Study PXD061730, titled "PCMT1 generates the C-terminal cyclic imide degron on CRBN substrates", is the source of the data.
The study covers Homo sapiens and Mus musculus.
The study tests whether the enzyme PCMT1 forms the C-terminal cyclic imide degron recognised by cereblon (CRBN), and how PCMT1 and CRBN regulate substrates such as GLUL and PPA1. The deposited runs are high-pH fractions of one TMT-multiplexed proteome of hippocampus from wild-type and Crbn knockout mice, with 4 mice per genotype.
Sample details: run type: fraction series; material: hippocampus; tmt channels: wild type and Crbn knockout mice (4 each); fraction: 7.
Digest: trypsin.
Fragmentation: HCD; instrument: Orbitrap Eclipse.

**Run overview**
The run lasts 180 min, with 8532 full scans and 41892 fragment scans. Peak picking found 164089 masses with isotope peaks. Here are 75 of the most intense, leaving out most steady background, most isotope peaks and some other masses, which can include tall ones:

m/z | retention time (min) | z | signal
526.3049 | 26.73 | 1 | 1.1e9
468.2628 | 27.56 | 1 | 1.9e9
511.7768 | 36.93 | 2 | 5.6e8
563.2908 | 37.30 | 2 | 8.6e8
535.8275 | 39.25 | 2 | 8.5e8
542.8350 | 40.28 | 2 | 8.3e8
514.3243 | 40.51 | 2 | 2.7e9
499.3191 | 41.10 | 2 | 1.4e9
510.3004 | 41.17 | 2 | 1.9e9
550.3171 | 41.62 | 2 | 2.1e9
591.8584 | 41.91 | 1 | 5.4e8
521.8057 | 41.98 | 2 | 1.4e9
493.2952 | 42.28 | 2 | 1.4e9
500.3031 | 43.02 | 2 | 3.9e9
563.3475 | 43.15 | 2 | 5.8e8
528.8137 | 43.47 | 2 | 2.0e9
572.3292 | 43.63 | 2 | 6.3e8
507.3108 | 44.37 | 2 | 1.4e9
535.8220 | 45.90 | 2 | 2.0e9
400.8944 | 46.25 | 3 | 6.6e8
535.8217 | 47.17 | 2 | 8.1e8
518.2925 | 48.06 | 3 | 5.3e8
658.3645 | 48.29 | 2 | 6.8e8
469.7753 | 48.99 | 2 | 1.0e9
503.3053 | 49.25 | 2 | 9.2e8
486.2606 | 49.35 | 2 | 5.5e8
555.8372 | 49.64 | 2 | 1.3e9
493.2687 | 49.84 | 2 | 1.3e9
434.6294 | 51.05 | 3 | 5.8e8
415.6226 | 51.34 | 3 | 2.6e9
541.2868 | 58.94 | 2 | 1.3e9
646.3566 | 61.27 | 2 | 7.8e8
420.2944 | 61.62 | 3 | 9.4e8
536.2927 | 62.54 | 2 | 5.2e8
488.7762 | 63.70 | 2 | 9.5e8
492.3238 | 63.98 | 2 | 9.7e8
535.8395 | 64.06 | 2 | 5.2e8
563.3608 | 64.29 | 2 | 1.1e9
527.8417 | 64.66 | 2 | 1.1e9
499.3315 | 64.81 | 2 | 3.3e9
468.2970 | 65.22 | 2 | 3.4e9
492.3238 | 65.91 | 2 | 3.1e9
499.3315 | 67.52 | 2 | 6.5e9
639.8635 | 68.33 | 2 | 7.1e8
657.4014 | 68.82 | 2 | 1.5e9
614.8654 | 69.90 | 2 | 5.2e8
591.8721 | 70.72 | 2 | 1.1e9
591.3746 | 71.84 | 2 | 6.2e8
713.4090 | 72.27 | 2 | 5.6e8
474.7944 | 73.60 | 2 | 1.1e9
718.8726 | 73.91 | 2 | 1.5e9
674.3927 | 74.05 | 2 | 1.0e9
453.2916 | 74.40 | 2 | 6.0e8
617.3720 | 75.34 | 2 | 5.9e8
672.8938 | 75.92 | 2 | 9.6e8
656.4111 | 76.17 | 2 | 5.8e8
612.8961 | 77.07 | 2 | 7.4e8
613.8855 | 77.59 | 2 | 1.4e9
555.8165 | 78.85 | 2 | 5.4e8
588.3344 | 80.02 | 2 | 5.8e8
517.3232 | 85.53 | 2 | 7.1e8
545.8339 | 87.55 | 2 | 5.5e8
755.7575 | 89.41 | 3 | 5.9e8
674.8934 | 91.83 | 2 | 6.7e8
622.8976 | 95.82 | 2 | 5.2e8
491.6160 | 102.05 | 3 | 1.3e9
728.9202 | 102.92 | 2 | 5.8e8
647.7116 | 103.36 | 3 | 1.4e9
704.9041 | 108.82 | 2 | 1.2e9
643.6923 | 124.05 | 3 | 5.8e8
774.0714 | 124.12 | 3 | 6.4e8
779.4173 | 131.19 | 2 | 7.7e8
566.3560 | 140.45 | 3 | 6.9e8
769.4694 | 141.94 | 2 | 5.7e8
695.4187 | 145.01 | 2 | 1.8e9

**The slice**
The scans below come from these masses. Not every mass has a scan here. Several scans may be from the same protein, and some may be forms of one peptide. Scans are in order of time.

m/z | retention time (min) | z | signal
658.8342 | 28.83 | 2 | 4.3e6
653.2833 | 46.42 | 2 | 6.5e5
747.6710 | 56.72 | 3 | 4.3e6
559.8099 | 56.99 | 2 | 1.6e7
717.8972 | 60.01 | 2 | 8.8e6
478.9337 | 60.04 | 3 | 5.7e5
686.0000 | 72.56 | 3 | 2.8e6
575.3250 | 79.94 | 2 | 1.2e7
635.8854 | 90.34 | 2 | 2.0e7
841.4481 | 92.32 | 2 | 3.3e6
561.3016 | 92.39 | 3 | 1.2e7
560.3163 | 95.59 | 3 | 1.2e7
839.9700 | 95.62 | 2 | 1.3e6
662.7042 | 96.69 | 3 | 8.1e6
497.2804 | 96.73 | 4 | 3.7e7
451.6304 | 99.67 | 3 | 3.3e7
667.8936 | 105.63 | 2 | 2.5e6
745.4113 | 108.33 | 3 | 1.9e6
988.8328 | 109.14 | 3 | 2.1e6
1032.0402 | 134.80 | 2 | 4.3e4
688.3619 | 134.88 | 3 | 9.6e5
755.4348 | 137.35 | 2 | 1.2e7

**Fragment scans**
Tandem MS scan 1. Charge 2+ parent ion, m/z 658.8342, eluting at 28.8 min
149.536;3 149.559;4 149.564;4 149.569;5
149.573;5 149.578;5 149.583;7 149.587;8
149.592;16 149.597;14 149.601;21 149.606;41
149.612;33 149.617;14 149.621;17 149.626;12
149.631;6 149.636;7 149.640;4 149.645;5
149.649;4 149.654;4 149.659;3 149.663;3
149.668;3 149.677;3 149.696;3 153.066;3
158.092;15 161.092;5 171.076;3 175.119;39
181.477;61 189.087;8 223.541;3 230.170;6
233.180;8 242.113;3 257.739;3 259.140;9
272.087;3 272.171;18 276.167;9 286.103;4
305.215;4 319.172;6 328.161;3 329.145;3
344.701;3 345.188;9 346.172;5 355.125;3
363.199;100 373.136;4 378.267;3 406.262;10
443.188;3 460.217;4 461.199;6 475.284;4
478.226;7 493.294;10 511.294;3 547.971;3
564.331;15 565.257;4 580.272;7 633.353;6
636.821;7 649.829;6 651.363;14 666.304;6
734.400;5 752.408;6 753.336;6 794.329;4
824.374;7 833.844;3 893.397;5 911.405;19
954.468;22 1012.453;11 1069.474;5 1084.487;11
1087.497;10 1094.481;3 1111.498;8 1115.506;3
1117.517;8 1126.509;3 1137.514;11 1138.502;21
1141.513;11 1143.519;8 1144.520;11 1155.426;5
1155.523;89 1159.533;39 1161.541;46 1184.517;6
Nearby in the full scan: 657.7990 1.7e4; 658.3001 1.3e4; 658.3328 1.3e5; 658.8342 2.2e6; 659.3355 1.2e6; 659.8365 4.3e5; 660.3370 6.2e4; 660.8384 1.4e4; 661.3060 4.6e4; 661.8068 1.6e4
Likeliest peptide: [+304.2071]-TSASTSDSTR
Probability: 0.99
From: NEDD8-conjugating enzyme UBE2F (Ube2f, Q9CY34)
Marked peaks: {"158.092": "y1-NH3", "175.119": "y1", "259.140": "y2-NH3", "276.167": "y2", "305.215": "whole tag", "345.188": "y3-H2O", "346.172": "y3-NH3", "363.199": "y3", "378.267": "a1", "406.262": "b1", "460.217": "y4-H2O", "461.199": "y4-NH3", "475.284": "b2-H2O", "478.226": "y4", "493.294": "b2", "564.331": "b3", "565.257": "y5", "633.353": "b4-H2O", "649.829": "p-H2O 2+", "651.363": "b4", "666.304": "y6", "734.400": "b5-H2O", "752.408": "b5", "753.336": "y7", "824.374": "y8", "893.397": "y9-H2O", "911.405": "y9", "954.468": "b7"}

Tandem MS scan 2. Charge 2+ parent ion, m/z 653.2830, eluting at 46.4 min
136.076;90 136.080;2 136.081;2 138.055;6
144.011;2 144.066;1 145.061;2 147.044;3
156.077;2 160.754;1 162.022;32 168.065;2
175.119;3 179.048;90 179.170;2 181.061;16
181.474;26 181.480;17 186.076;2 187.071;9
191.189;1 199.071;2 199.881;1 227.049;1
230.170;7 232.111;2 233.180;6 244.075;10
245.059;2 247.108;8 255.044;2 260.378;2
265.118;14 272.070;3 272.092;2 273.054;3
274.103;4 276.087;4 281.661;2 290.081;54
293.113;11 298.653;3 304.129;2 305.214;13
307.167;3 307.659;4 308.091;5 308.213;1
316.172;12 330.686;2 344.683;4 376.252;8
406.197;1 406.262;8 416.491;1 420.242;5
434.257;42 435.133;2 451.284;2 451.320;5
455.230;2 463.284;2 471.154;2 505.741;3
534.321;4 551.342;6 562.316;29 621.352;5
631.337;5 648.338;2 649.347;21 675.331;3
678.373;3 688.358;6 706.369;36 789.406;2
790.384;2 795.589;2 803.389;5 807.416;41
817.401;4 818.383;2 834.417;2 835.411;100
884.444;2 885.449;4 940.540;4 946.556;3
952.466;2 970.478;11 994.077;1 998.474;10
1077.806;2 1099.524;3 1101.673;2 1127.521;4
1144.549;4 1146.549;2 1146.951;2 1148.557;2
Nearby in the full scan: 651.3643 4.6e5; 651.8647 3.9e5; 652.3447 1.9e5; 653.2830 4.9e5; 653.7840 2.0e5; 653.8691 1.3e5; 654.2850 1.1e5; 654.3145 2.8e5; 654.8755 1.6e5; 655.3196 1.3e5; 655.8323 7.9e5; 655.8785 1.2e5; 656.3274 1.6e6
Likeliest peptide: [+304.2071]-EQSGEYEC[+57.0215]
Probability: 0.99
From: Neurotrimin (Ntm, Q99PJ0)
Marked peaks: {"136.076": "Imm-Y", "145.061": "int(SG)", "179.048": "y1", "187.071": "int(GE)", "265.118": "int(EY-CO)", "274.103": "int(SGE)", "290.081": "y2-H2O", "293.113": "int(EY)", "305.214": "whole tag", "308.091": "y2", "406.262": "a1", "434.257": "b1", "471.154": "y3", "534.321": "a2", "562.316": "b2", "621.352": "a3", "631.337": "b3-H2O", "649.347": "b3", "678.373": "a4", "688.358": "b4-H2O", "706.369": "b4", "807.416": "a5", "817.401": "b5-H2O", "818.383": "b5-NH3", "835.411": "b5", "970.478": "a6", "998.474": "b6", "1099.524": "a7", "1127.521": "b7"}

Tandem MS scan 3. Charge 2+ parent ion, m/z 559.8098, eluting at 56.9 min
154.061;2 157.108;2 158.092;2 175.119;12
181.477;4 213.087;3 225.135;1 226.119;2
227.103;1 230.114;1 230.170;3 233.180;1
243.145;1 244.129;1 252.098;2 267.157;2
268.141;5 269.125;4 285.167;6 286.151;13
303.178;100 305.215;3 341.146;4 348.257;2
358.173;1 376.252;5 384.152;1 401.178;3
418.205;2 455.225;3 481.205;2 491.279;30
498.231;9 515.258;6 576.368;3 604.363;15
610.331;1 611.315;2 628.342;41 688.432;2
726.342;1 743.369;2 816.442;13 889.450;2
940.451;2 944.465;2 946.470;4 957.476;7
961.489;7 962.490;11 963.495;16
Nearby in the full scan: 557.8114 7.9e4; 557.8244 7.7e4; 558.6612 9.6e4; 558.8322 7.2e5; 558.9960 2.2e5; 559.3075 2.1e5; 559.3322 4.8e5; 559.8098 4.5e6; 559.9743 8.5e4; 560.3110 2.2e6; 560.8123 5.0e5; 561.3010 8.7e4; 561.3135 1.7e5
Likeliest peptide: [+304.2071]-ADLPDQR
Probability: 0.99
From: Ras-related protein Rab-27B (Rab27b, Q99P58)
Marked peaks: {"157.108": "y1-H2O", "158.092": "y1-NH3", "175.119": "y1", "213.087": "int(PD)", "285.167": "y2-H2O", "286.151": "y2-NH3", "303.178": "y2", "305.215": "whole tag", "341.146": "int(PDQ)", "348.257": "a1", "376.252": "b1", "401.178": "y3-NH3", "418.205": "y3", "491.279": "b2", "498.231": "y4-NH3", "515.258": "y4", "576.368": "a3", "604.363": "b3", "610.331": "y5-H2O", "611.315": "y5-NH3", "628.342": "y5", "726.342": "y6-NH3", "743.369": "y6", "816.442": "b5"}

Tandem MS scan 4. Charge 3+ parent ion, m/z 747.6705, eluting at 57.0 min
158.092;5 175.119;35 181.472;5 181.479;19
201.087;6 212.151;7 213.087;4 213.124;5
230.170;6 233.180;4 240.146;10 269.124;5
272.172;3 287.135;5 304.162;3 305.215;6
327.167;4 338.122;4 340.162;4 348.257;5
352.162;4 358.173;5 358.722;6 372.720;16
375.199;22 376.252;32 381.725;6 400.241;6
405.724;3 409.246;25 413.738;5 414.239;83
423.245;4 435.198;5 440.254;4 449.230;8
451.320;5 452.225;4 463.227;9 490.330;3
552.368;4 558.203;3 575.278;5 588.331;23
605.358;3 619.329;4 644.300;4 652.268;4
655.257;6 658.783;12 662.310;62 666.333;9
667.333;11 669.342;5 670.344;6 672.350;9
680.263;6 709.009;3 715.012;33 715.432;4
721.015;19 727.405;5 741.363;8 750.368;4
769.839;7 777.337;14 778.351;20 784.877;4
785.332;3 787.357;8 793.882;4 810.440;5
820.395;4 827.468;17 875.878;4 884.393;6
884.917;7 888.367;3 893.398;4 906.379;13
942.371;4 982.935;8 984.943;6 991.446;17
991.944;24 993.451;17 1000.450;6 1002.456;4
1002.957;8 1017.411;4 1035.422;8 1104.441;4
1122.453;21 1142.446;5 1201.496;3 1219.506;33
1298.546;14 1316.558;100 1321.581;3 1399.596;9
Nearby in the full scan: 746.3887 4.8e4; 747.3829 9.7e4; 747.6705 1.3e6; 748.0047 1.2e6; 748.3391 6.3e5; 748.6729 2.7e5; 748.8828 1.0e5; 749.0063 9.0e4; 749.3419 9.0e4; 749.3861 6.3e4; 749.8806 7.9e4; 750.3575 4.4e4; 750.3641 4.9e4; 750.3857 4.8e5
Likeliest peptide: no confident match

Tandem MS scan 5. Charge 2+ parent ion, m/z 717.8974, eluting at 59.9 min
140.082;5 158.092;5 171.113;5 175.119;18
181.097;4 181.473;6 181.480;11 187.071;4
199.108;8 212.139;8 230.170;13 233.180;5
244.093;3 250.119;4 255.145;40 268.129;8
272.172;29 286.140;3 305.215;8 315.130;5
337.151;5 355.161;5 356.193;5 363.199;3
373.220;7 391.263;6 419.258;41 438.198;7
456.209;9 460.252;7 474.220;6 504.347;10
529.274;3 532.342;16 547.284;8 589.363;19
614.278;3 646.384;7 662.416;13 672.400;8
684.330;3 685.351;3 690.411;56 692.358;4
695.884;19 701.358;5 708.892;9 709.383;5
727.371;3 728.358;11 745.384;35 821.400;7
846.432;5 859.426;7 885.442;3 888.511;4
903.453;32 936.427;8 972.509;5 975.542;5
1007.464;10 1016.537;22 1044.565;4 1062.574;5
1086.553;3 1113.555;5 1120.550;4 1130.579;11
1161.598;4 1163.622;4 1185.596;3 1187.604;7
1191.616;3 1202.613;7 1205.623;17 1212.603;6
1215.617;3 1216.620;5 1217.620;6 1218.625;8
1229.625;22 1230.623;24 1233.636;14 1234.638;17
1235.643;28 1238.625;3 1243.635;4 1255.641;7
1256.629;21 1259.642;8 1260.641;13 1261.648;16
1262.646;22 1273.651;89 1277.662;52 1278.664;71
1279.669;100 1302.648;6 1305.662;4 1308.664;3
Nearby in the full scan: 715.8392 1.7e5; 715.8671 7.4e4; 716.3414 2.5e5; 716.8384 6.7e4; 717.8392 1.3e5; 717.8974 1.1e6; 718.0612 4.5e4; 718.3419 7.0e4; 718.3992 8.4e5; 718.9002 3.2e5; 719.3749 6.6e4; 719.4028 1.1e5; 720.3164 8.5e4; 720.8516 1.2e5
Likeliest peptide: [+304.2071]-NLGTPTSSTPR
Probability: 0.99
From: Phospholipid transfer protein C2CD2L (C2cd2l, Q80X80)
Marked peaks: {"158.092": "y1-NH3", "175.119": "y1", "255.145": "y2-NH3", "268.129": "int(PTS-H2O)", "272.172": "y2", "286.140": "int(PTS)", "305.215": "whole tag", "356.193": "y3-NH3", "373.220": "y3", "391.263": "a1", "419.258": "b1", "460.252": "y4", "474.220": "int(PTSST)", "504.347": "a2", "529.274": "y5-H2O", "532.342": "b2", "547.284": "y5", "589.363": "b3", "662.416": "a4", "672.400": "b4-H2O", "690.411": "b4", "708.892": "p-H2O 2+", "709.383": "p-NH3 2+", "727.371": "y7-H2O", "728.358": "y7-NH3", "745.384": "y7", "846.432": "y8", "885.442": "y9-H2O", "888.511": "b6", "903.453": "y9", "975.542": "b7", "1016.537": "y10", "1044.565": "b8-H2O", "1062.574": "b8", "1163.622": "b9"}

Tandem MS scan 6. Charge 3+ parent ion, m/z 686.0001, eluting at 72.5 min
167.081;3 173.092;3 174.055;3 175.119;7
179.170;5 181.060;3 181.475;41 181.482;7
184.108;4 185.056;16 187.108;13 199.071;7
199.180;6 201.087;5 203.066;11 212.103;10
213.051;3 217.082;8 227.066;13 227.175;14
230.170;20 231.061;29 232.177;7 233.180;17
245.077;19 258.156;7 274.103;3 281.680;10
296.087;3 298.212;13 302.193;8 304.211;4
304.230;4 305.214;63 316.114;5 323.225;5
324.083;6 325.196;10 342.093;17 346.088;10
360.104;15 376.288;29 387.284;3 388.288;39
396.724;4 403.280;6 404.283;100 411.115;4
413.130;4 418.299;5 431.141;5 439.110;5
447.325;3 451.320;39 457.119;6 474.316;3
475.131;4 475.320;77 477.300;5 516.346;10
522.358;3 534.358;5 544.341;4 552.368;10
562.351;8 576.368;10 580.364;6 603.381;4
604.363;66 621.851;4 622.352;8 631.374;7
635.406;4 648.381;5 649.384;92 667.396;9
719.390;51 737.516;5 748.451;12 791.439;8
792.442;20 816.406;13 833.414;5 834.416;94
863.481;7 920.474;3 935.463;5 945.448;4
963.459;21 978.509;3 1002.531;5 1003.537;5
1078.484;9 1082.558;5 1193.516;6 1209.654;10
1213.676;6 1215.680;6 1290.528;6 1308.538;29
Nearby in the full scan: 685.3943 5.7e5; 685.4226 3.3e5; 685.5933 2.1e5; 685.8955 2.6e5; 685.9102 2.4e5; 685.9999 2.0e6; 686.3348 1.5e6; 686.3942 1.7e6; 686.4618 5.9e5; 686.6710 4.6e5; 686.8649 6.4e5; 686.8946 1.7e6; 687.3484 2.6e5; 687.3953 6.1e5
Likeliest peptide: unknown

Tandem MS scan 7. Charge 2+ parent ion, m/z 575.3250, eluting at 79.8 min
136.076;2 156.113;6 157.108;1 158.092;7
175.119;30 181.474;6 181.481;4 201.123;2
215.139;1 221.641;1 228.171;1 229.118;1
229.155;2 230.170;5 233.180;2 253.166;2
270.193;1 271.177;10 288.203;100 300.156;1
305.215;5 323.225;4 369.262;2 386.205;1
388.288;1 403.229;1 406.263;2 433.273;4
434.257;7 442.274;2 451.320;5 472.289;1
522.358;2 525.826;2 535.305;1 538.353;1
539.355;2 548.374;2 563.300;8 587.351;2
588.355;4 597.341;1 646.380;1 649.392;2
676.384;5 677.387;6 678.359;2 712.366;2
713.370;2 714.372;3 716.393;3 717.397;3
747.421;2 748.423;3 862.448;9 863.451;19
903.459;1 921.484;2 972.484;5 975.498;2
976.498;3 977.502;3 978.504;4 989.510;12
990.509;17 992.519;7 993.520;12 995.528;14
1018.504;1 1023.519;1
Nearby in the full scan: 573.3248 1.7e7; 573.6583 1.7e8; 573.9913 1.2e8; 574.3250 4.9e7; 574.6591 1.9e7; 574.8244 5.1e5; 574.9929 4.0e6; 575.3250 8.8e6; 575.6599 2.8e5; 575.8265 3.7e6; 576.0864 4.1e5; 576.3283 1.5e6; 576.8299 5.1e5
Likeliest peptide: [+304.2071]-EELADLR
Probability: 0.99
From: Leucine-rich repeat flightless-interacting protein 2 (Lrrfip2, A0A668KLE1)
Marked peaks: {"157.108": "y1-H2O", "158.092": "y1-NH3", "175.119": "y1", "201.123": "int(DL-CO)", "229.118": "int(DL)", "270.193": "y2-H2O", "271.177": "y2-NH3", "288.203": "y2", "300.156": "int(LAD)", "305.215": "whole tag", "386.205": "y3-NH3", "403.229": "y3", "406.263": "a1", "434.257": "b1", "535.305": "a2", "563.300": "b2", "587.351": "y5", "676.384": "b3", "716.393": "y6", "747.421": "b4", "862.448": "b5"}

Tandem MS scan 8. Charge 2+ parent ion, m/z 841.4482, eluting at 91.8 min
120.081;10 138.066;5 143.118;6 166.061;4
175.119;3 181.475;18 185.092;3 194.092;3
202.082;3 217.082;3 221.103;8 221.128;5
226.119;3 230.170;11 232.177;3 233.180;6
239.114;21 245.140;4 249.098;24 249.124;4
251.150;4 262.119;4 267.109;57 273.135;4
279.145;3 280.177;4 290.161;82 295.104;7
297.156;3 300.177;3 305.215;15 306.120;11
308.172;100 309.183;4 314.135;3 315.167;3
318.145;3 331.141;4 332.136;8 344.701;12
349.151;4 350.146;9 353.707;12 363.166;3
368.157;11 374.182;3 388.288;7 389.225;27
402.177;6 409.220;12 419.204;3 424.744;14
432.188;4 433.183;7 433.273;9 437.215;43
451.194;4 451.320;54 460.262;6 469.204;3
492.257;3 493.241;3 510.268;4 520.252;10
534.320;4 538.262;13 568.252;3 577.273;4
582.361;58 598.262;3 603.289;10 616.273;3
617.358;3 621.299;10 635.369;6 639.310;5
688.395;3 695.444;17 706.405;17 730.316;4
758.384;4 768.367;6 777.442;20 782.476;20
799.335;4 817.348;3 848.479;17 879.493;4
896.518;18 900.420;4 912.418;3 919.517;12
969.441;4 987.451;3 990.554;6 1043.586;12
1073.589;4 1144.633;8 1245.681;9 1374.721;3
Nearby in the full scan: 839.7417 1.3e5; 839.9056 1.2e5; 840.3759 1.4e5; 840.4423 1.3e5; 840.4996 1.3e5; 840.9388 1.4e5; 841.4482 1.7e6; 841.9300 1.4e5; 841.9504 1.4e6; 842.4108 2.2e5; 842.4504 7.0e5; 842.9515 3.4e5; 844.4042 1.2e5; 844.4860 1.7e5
Likeliest peptide: GIHETTFNSIMK[+304.2071]
Probability: 0.99
From: Actin, cytoplasmic 1 (Actb, P60710) (or a close relative)
Marked peaks: {"120.081": "Imm-F", "143.118": "a2", "202.082": "int(NS)", "221.128": "int(TF-CO)", "239.114": "int(HE-CO)", "249.098": "int(HE-H2O)", "249.124": "int(TF)", "251.150": "int(IH)", "262.119": "int(FN)", "267.109": "int(HE)", "280.177": "a3", "290.161": "b3-H2O", "297.156": "int(NSI-H2O)", "305.215": "whole tag", "308.172": "b3", "315.167": "int(NSI)", "331.141": "int(FNS-H2O)", "349.151": "int(FNS)", "350.146": "int(HET-H2O)", "363.166": "int(TFN)", "368.157": "int(HET)", "409.220": "a4", "419.204": "b4-H2O", "437.215": "b4", "451.320": "y1", "469.204": "int(HETT)", "510.268": "a5", "520.252": "b5-H2O", "538.262": "b5", "582.361": "y2", "621.299": "b6-H2O", "639.310": "b6", "695.444": "y3", "768.367": "b7-H2O", "782.476": "y4", "879.493": "y5-NH3", "896.518": "y5", "900.420": "b8", "969.441": "b9-H2O", "987.451": "b9", "1043.586": "y6", "1144.633": "y7", "1245.681": "y8", "1374.721": "y9"}

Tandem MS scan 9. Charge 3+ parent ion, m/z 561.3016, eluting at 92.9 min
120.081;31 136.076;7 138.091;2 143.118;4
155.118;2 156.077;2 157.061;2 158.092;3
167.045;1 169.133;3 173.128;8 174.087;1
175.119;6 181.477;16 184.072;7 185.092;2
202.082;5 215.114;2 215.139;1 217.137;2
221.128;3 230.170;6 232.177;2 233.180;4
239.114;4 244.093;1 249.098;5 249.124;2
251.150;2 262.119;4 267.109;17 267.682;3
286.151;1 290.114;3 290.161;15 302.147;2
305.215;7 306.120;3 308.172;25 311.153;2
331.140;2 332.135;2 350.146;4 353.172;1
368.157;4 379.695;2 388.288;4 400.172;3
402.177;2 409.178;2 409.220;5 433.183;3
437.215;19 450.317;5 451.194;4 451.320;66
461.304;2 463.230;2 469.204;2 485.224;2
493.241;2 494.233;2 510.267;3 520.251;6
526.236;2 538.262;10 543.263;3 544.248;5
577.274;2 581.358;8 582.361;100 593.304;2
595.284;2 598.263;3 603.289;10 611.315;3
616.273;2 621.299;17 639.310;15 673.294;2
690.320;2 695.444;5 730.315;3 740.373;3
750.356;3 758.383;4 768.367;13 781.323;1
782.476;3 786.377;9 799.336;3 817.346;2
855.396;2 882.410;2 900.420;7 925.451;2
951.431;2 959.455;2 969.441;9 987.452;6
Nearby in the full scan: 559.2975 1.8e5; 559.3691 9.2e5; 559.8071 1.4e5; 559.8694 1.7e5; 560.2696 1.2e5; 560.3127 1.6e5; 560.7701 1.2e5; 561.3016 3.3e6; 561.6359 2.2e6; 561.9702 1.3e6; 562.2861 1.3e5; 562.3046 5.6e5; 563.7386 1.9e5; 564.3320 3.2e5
The same neutral mass as scan 8, at another charge. Shared peaks include that scan's b5, b6, b8, b9, y1, y2, y3 and y4.
Likeliest peptide: GIHETTFNSIMK[+304.2071]
Probability: 0.99
From: Actin, cytoplasmic 1 (Actb, P60710) (or a close relative)
Marked peaks: {"120.081": "Imm-F", "143.118": "a2", "174.087": "int(NS-CO)", "184.072": "int(NS-H2O)", "202.082": "int(NS)", "221.128": "int(TF-CO)", "239.114": "int(HE-CO)", "249.098": "int(HE-H2O)", "249.124": "int(TF)", "251.150": "int(IH)", "262.119": "int(FN)", "267.109": "int(HE)", "290.161": "b3-H2O", "305.215": "whole tag", "308.172": "b3", "311.153": "b6-H2O 2+", "350.146": "int(HET-H2O)", "368.157": "int(HET)", "409.220": "a4", "437.215": "b4", "451.320": "y1", "469.204": "int(HETT)", "485.224": "b9-H2O 2+", "494.233": "b9 2+", "510.267": "a5", "520.251": "b5-H2O", "538.262": "b5", "582.361": "y2", "611.315": "a6", "621.299": "b6-H2O", "639.310": "b6", "695.444": "y3", "758.383": "a7", "768.367": "b7-H2O", "782.476": "y4", "786.377": "b7", "882.410": "b8-H2O", "900.420": "b8", "959.455": "a9", "969.441": "b9-H2O", "987.452": "b9"}

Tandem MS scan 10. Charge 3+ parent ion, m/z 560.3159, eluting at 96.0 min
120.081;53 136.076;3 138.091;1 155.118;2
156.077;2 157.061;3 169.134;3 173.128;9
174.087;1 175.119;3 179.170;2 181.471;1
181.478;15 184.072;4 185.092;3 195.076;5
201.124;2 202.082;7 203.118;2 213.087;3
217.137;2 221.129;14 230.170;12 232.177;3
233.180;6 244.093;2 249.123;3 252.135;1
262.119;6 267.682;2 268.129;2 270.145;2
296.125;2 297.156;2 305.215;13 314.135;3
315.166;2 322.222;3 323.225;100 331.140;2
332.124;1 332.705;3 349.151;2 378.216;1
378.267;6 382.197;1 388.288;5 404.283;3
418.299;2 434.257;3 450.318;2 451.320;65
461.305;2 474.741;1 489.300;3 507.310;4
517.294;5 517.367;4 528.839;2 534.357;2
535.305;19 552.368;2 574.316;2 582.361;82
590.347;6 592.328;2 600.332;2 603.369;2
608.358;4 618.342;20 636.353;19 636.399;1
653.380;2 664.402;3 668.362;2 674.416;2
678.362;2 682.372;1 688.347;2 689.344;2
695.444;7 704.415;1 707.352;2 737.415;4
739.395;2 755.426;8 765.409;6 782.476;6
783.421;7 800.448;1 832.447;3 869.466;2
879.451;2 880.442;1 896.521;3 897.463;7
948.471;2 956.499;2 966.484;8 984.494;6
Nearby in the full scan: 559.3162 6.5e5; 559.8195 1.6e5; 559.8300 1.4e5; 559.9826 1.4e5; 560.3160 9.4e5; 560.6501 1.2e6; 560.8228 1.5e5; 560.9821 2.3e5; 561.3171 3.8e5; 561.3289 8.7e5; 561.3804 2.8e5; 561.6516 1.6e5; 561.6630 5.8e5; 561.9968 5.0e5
Compared with scan 8, this peptide measures about 2.96 Da lighter. Recurring here: that scan's y1, y2, y3, y4 and y5. Moved by the same mass: scan 8's b4 to 434.257 (b1 here), b5 to 535.305 (b2 here), b6 to 636.353 (b3 here), b8 to 897.463 (b5 here), b9 to 984.494 (b6 here).
Likeliest peptide: [+304.2071]-ETTFNSIMK[+304.2071]
Probability: 0.99
From: Actin, cytoplasmic 1 (Actb, P60710) (or a close relative)
Marked peaks: {"120.081": "Imm-F", "173.128": "int(SI-CO)", "174.087": "int(NS-CO)", "184.072": "int(NS-H2O)", "201.124": "int(SI)", "202.082": "int(NS)", "221.129": "int(TF-CO)", "249.123": "int(TF)", "262.119": "int(FN)", "297.156": "int(NSI-H2O)", "305.215": "whole tag", "315.166": "int(NSI)", "331.140": "int(FNS-H2O)", "349.151": "int(FNS)", "434.257": "b1", "451.320": "y1", "507.310": "a2", "517.294": "b2-H2O", "535.305": "b2", "582.361": "y2", "608.358": "a3", "618.342": "b3-H2O", "636.353": "b3", "695.444": "y3", "755.426": "a4", "765.409": "b4-H2O", "782.476": "y4", "783.421": "b4", "869.466": "a5", "879.451": "b5-H2O", "880.442": "b5-NH3", "896.521": "y5", "897.463": "b5", "956.499": "a6", "966.484": "b6-H2O", "984.494": "b6"}

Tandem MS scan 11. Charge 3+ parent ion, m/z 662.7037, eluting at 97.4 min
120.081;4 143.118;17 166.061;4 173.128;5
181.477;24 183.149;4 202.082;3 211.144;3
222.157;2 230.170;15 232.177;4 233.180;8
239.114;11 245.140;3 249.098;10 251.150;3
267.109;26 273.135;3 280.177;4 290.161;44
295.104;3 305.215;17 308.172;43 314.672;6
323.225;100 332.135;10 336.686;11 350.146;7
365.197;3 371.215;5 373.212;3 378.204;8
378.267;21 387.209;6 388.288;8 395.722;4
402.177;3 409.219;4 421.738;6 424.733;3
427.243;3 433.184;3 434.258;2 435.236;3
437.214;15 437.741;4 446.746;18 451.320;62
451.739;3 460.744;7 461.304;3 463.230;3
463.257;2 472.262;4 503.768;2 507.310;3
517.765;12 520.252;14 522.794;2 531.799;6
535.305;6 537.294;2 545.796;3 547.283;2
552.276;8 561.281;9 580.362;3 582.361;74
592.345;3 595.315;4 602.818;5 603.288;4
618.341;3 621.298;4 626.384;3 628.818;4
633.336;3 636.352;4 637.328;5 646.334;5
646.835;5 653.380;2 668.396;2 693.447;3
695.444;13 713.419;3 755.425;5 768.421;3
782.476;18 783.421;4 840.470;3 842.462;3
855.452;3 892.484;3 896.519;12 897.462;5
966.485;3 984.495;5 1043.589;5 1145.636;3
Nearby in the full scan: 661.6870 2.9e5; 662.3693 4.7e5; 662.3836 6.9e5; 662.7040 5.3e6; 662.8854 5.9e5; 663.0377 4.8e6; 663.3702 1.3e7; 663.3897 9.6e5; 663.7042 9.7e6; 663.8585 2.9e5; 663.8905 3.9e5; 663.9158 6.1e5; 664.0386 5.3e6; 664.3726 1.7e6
Relative to scan 9, the neutral mass is about 304.21 Da heavier. Shared peaks include that scan's y1, y2, y3 and y4. Shifted by that mass, divided by the ion's charge: that scan's b5 to 842.462, b9 2+ to 646.334.
Likeliest peptide: [+304.2071]-GIHETTFNSIMK[+304.2071]
Probability: 0.99
From: Actin, cytoplasmic 1 (Actb, P60710) (or a close relative)
Marked peaks: {"120.081": "Imm-F", "305.215": "whole tag", "371.215": "b4 2+", "421.738": "b5 2+", "451.320": "y1", "463.257": "b6-H2O 2+", "472.262": "b6 2+", "545.796": "b7 2+", "582.361": "y2", "602.818": "b8 2+", "637.328": "b9-H2O 2+", "646.334": "b9 2+", "646.835": "b9 2+ iso1", "695.444": "y3", "782.476": "y4", "842.462": "b5", "896.519": "y5", "1043.589": "y6"}

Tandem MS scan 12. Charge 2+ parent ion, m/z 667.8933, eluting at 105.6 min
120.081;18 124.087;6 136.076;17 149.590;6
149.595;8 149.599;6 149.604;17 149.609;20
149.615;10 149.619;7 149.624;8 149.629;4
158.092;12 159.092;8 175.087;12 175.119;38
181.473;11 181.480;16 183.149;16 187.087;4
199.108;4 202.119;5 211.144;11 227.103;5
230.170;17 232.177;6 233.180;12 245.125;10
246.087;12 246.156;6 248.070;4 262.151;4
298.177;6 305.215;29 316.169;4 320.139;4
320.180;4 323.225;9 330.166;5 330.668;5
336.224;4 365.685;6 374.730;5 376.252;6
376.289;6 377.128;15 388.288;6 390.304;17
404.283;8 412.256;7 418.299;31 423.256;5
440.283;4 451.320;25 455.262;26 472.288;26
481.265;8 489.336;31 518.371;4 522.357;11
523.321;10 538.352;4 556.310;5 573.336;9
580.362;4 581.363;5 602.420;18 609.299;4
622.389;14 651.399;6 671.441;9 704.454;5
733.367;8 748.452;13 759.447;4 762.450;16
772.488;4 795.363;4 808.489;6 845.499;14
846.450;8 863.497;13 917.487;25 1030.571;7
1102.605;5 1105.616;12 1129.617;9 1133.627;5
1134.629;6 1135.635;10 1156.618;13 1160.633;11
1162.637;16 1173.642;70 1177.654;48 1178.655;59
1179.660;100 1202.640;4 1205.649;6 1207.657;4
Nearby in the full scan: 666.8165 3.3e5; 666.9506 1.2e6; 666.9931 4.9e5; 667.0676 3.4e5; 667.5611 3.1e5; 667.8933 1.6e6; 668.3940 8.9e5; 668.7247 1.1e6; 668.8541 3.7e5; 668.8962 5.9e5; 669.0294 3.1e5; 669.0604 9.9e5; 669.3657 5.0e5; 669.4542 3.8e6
Likeliest peptide: [+304.2071]-LALC[+57.0215]TPLSR
Probability: 0.99
From: Islet cell autoantigen 1-like protein (Ica1l, Q3TY65)
Marked peaks: {"158.092": "y1-NH3", "175.119": "y1", "245.125": "y2-NH3", "262.151": "y2", "298.177": "int(PLS)", "305.215": "whole tag", "390.304": "a1", "418.299": "b1", "455.262": "y4-NH3", "472.288": "y4", "489.336": "b2", "556.310": "y5-NH3", "573.336": "y5", "602.420": "b3", "733.367": "y6", "762.450": "b4", "846.450": "y7", "863.497": "b5", "917.487": "y8"}

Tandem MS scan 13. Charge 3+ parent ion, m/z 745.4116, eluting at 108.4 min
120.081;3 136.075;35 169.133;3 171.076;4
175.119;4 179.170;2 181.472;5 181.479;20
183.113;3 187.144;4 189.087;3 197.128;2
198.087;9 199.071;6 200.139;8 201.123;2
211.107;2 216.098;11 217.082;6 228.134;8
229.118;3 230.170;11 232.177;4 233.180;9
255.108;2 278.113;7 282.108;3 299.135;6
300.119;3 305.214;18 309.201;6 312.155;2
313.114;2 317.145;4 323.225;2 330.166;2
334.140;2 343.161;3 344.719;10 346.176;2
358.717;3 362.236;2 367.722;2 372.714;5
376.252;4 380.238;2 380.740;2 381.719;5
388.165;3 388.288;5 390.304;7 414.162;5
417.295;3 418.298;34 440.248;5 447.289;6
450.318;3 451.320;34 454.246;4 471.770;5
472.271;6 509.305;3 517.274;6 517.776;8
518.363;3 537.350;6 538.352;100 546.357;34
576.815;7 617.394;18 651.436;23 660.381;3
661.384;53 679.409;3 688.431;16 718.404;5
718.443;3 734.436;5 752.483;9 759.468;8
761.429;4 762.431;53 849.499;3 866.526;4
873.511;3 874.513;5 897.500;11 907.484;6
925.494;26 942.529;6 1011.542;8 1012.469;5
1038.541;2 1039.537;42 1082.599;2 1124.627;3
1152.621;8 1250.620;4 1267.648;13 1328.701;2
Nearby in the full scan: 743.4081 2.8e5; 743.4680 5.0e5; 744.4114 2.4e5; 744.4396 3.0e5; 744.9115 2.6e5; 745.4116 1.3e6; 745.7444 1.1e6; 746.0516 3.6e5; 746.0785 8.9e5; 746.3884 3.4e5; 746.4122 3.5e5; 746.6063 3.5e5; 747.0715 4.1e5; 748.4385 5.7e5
Likeliest peptide: [+304.2071]-LQDTYNLDTNTISK[+304.2071]
Probability: 0.99
From: Prolyl 4-hydroxylase subunit alpha-1 (P4ha1, Q60715)
Marked peaks: {"136.075": "Imm-Y", "183.113": "int(IS-H2O)", "189.087": "int(DT-CO)", "198.087": "int(TN-H2O)", "199.071": "int(DT-H2O)", "200.139": "int(NL-CO)", "201.123": "int(IS)", "216.098": "int(TN)", "217.082": "int(DT)", "228.134": "int(NL)", "229.118": "int(LD)", "278.113": "int(YN)", "299.135": "int(TNT-H2O)", "305.214": "whole tag", "312.155": "int(LDT-H2O)", "317.145": "int(TNT)", "330.166": "int(LDT)", "343.161": "int(NLD)", "390.304": "a1", "418.298": "b1", "451.320": "y1", "518.363": "a2", "538.352": "y2", "546.357": "b2", "651.436": "y3", "661.384": "b3", "734.436": "a4", "752.483": "y4", "762.431": "b4", "849.499": "y5-NH3", "866.526": "y5", "897.500": "a5", "907.484": "b5-H2O", "925.494": "b5", "1011.542": "a6", "1039.537": "b6", "1082.599": "y7", "1124.627": "a7", "1152.621": "b7", "1250.620": "b8-NH3", "1267.648": "b8"}

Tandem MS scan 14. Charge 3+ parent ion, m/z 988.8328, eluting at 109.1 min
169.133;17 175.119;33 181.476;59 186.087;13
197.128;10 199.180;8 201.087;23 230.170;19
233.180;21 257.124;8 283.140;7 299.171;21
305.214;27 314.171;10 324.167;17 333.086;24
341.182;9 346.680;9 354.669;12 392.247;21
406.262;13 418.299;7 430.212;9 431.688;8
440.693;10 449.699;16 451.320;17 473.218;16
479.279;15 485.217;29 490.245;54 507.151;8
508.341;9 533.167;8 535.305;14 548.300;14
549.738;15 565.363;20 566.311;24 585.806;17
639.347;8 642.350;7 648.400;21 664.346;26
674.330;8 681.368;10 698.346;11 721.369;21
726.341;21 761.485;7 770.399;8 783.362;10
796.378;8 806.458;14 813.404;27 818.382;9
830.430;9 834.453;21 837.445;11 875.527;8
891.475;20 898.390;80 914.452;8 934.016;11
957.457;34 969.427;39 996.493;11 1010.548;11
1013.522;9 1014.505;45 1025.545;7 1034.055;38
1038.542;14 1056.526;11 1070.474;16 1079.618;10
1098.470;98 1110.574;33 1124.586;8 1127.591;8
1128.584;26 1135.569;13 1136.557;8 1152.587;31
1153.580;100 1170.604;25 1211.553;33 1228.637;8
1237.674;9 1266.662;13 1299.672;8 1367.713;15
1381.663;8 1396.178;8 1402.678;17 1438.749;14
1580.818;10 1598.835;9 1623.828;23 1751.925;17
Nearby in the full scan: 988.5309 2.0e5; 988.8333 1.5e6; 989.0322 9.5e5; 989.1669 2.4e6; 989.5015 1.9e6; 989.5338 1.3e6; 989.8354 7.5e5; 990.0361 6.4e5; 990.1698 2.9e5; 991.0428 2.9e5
Likeliest peptide: [+304.2071]-SSSC[+57.0215]GDAELLGQATLPVGSPSRPMSR
Probability: 0.99
From: Phospholipid transfer protein C2CD2L (C2cd2l, Q80X80)
Marked peaks: {"169.133": "int(PV-CO)", "175.119": "y1", "186.087": "int(GQ)", "197.128": "int(PV)", "201.087": "int(AE)", "257.124": "int(GQA)", "299.171": "int(LGQ)", "305.214": "whole tag", "314.171": "int(AEL)", "333.086": "int(C[+57.0215]GD)", "341.182": "int(PVGS)", "392.247": "b1", "473.218": "y4-NH3", "479.279": "b2", "490.245": "y4", "548.300": "b3-H2O", "566.311": "b3", "585.806": "y11 2+", "642.350": "y12 2+", "698.346": "a4", "726.341": "b4", "783.362": "b5", "813.404": "y7-NH3", "830.430": "y7", "898.390": "b6", "934.016": "y18 2+", "957.457": "y9-NH3", "969.427": "b7", "1025.545": "y20-NH3 2+", "1034.055": "y20 2+", "1056.526": "y10-NH3", "1070.474": "a8", "1098.470": "b8", "1152.587": "y11-H2O", "1153.580": "y11-NH3", "1170.604": "y11", "1211.553": "b9", "1266.662": "y12-NH3", "1367.713": "y13-NH3", "1381.663": "b11", "1438.749": "y14-NH3", "1623.828": "y16-NH3"}

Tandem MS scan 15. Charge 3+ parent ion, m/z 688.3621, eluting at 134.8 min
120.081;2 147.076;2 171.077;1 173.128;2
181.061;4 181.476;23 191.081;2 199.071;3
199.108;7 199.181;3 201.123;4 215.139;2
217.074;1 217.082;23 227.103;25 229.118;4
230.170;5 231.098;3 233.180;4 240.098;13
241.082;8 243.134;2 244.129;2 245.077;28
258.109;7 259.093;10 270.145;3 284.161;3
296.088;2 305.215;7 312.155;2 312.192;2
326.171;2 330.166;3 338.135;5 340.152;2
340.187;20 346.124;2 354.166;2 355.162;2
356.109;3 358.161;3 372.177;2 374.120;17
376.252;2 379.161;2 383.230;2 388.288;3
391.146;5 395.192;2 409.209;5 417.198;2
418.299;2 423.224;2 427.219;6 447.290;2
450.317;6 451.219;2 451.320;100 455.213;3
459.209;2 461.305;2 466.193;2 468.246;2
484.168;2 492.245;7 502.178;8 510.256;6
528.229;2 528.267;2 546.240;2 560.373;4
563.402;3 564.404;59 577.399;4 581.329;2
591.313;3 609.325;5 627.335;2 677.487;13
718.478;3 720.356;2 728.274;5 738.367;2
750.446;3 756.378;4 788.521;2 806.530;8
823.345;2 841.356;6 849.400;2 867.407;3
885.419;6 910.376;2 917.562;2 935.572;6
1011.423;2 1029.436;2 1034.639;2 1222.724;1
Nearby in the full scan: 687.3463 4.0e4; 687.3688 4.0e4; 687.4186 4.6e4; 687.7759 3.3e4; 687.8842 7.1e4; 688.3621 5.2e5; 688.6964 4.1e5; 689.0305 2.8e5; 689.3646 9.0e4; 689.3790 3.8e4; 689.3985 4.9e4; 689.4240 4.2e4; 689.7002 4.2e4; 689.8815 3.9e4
Likeliest peptide: DEEQPELSTVEELIK[+304.2071]
Probability: 0.99
From: Phospholipid transfer protein C2CD2L (C2cd2l, Q80X80)
Marked peaks: {"173.128": "int(LS-CO)", "199.108": "int(PE-CO)", "201.123": "int(LS)", "215.139": "int(EL-CO)", "217.082": "a2", "227.103": "int(PE)", "229.118": "int(VE)", "231.098": "int(EE-CO)", "240.098": "int(EQ-H2O)", "241.082": "int(EE-H2O)", "243.134": "int(EL)", "245.077": "b2", "258.109": "int(EQ)", "259.093": "int(EE)", "305.215": "whole tag", "312.155": "int(ELS-H2O)", "330.166": "int(ELS)", "340.152": "int(VEE-H2O)", "340.187": "int(PEL)", "346.124": "a3", "354.166": "int(EEL-H2O)", "355.162": "int(EQP)", "356.109": "b3-H2O", "358.161": "int(VEE)", "372.177": "int(EEL)", "374.120": "b3", "417.198": "int(STVE)", "427.219": "int(PELS)", "451.320": "y1", "459.209": "int(TVEE)", "468.246": "int(QPEL)", "484.168": "b4-H2O", "502.178": "b4", "528.267": "int(PELST)", "564.404": "y2", "627.335": "int(PELSTV)", "677.487": "y3", "728.274": "b6", "788.521": "y4-H2O", "806.530": "y4", "823.345": "b7-H2O", "841.356": "b7", "910.376": "b8-H2O", "917.562": "y5-H2O", "935.572": "y5", "1011.423": "b9-H2O", "1029.436": "b9", "1034.639": "y6", "1222.724": "y8"}

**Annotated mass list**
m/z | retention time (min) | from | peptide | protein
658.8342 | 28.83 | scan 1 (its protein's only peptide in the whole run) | [+304.2071]-TSASTSDSTR | Ube2f (rests on one peptide)
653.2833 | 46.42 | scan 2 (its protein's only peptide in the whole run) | [+304.2071]-EQSGEYEC[+57.0215] | Ntm (rests on one peptide)
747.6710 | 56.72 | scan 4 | unassigned | -
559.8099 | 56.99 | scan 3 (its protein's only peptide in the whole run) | [+304.2071]-ADLPDQR | Rab27b (rests on one peptide)
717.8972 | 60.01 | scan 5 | [+304.2071]-NLGTPTSSTPR | C2cd2l
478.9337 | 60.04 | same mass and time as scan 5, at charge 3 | [+304.2071]-NLGTPTSSTPR | C2cd2l
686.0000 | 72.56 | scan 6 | unassigned | -
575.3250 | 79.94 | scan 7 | [+304.2071]-EELADLR | Lrrfip2
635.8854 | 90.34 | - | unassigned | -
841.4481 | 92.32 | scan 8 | GIHETTFNSIMK[+304.2071] | Actb (or a close relative)
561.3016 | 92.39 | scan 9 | GIHETTFNSIMK[+304.2071] | Actb (or a close relative)
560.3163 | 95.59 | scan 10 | [+304.2071]-ETTFNSIMK[+304.2071] | Actb (or a close relative)
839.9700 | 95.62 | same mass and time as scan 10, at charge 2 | [+304.2071]-ETTFNSIMK[+304.2071] | Actb (or a close relative)
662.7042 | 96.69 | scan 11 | [+304.2071]-GIHETTFNSIMK[+304.2071] | Actb (or a close relative)
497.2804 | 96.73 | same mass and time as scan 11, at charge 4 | [+304.2071]-GIHETTFNSIMK[+304.2071] | Actb (or a close relative)
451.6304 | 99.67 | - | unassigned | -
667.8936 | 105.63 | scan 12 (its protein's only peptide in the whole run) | [+304.2071]-LALC[+57.0215]TPLSR | Ica1l (rests on one peptide)
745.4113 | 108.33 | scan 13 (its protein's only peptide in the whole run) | [+304.2071]-LQDTYNLDTNTISK[+304.2071] | P4ha1 (rests on one peptide)
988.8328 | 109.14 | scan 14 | [+304.2071]-SSSC[+57.0215]GDAELLGQATLPVGSPSRPMSR | C2cd2l
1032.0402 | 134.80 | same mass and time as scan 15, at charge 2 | DEEQPELSTVEELIK[+304.2071] | C2cd2l
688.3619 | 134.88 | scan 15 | DEEQPELSTVEELIK[+304.2071] | C2cd2l
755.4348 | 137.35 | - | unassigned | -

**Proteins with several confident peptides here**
- Scans 5, 14 and 15: 3 peptides of Phospholipid transfer protein C2CD2L (C2cd2l, Q80X80). These scans cover residues 229-243, 356-381 and 414-424 of its 706 residues.
- Scans 8, 9, 10 and 11: 2 peptides of Actin, cytoplasmic 1 (Actb, P60710). These scans cover residues 273-284 of its 375 residues. Each could also come from a close relative.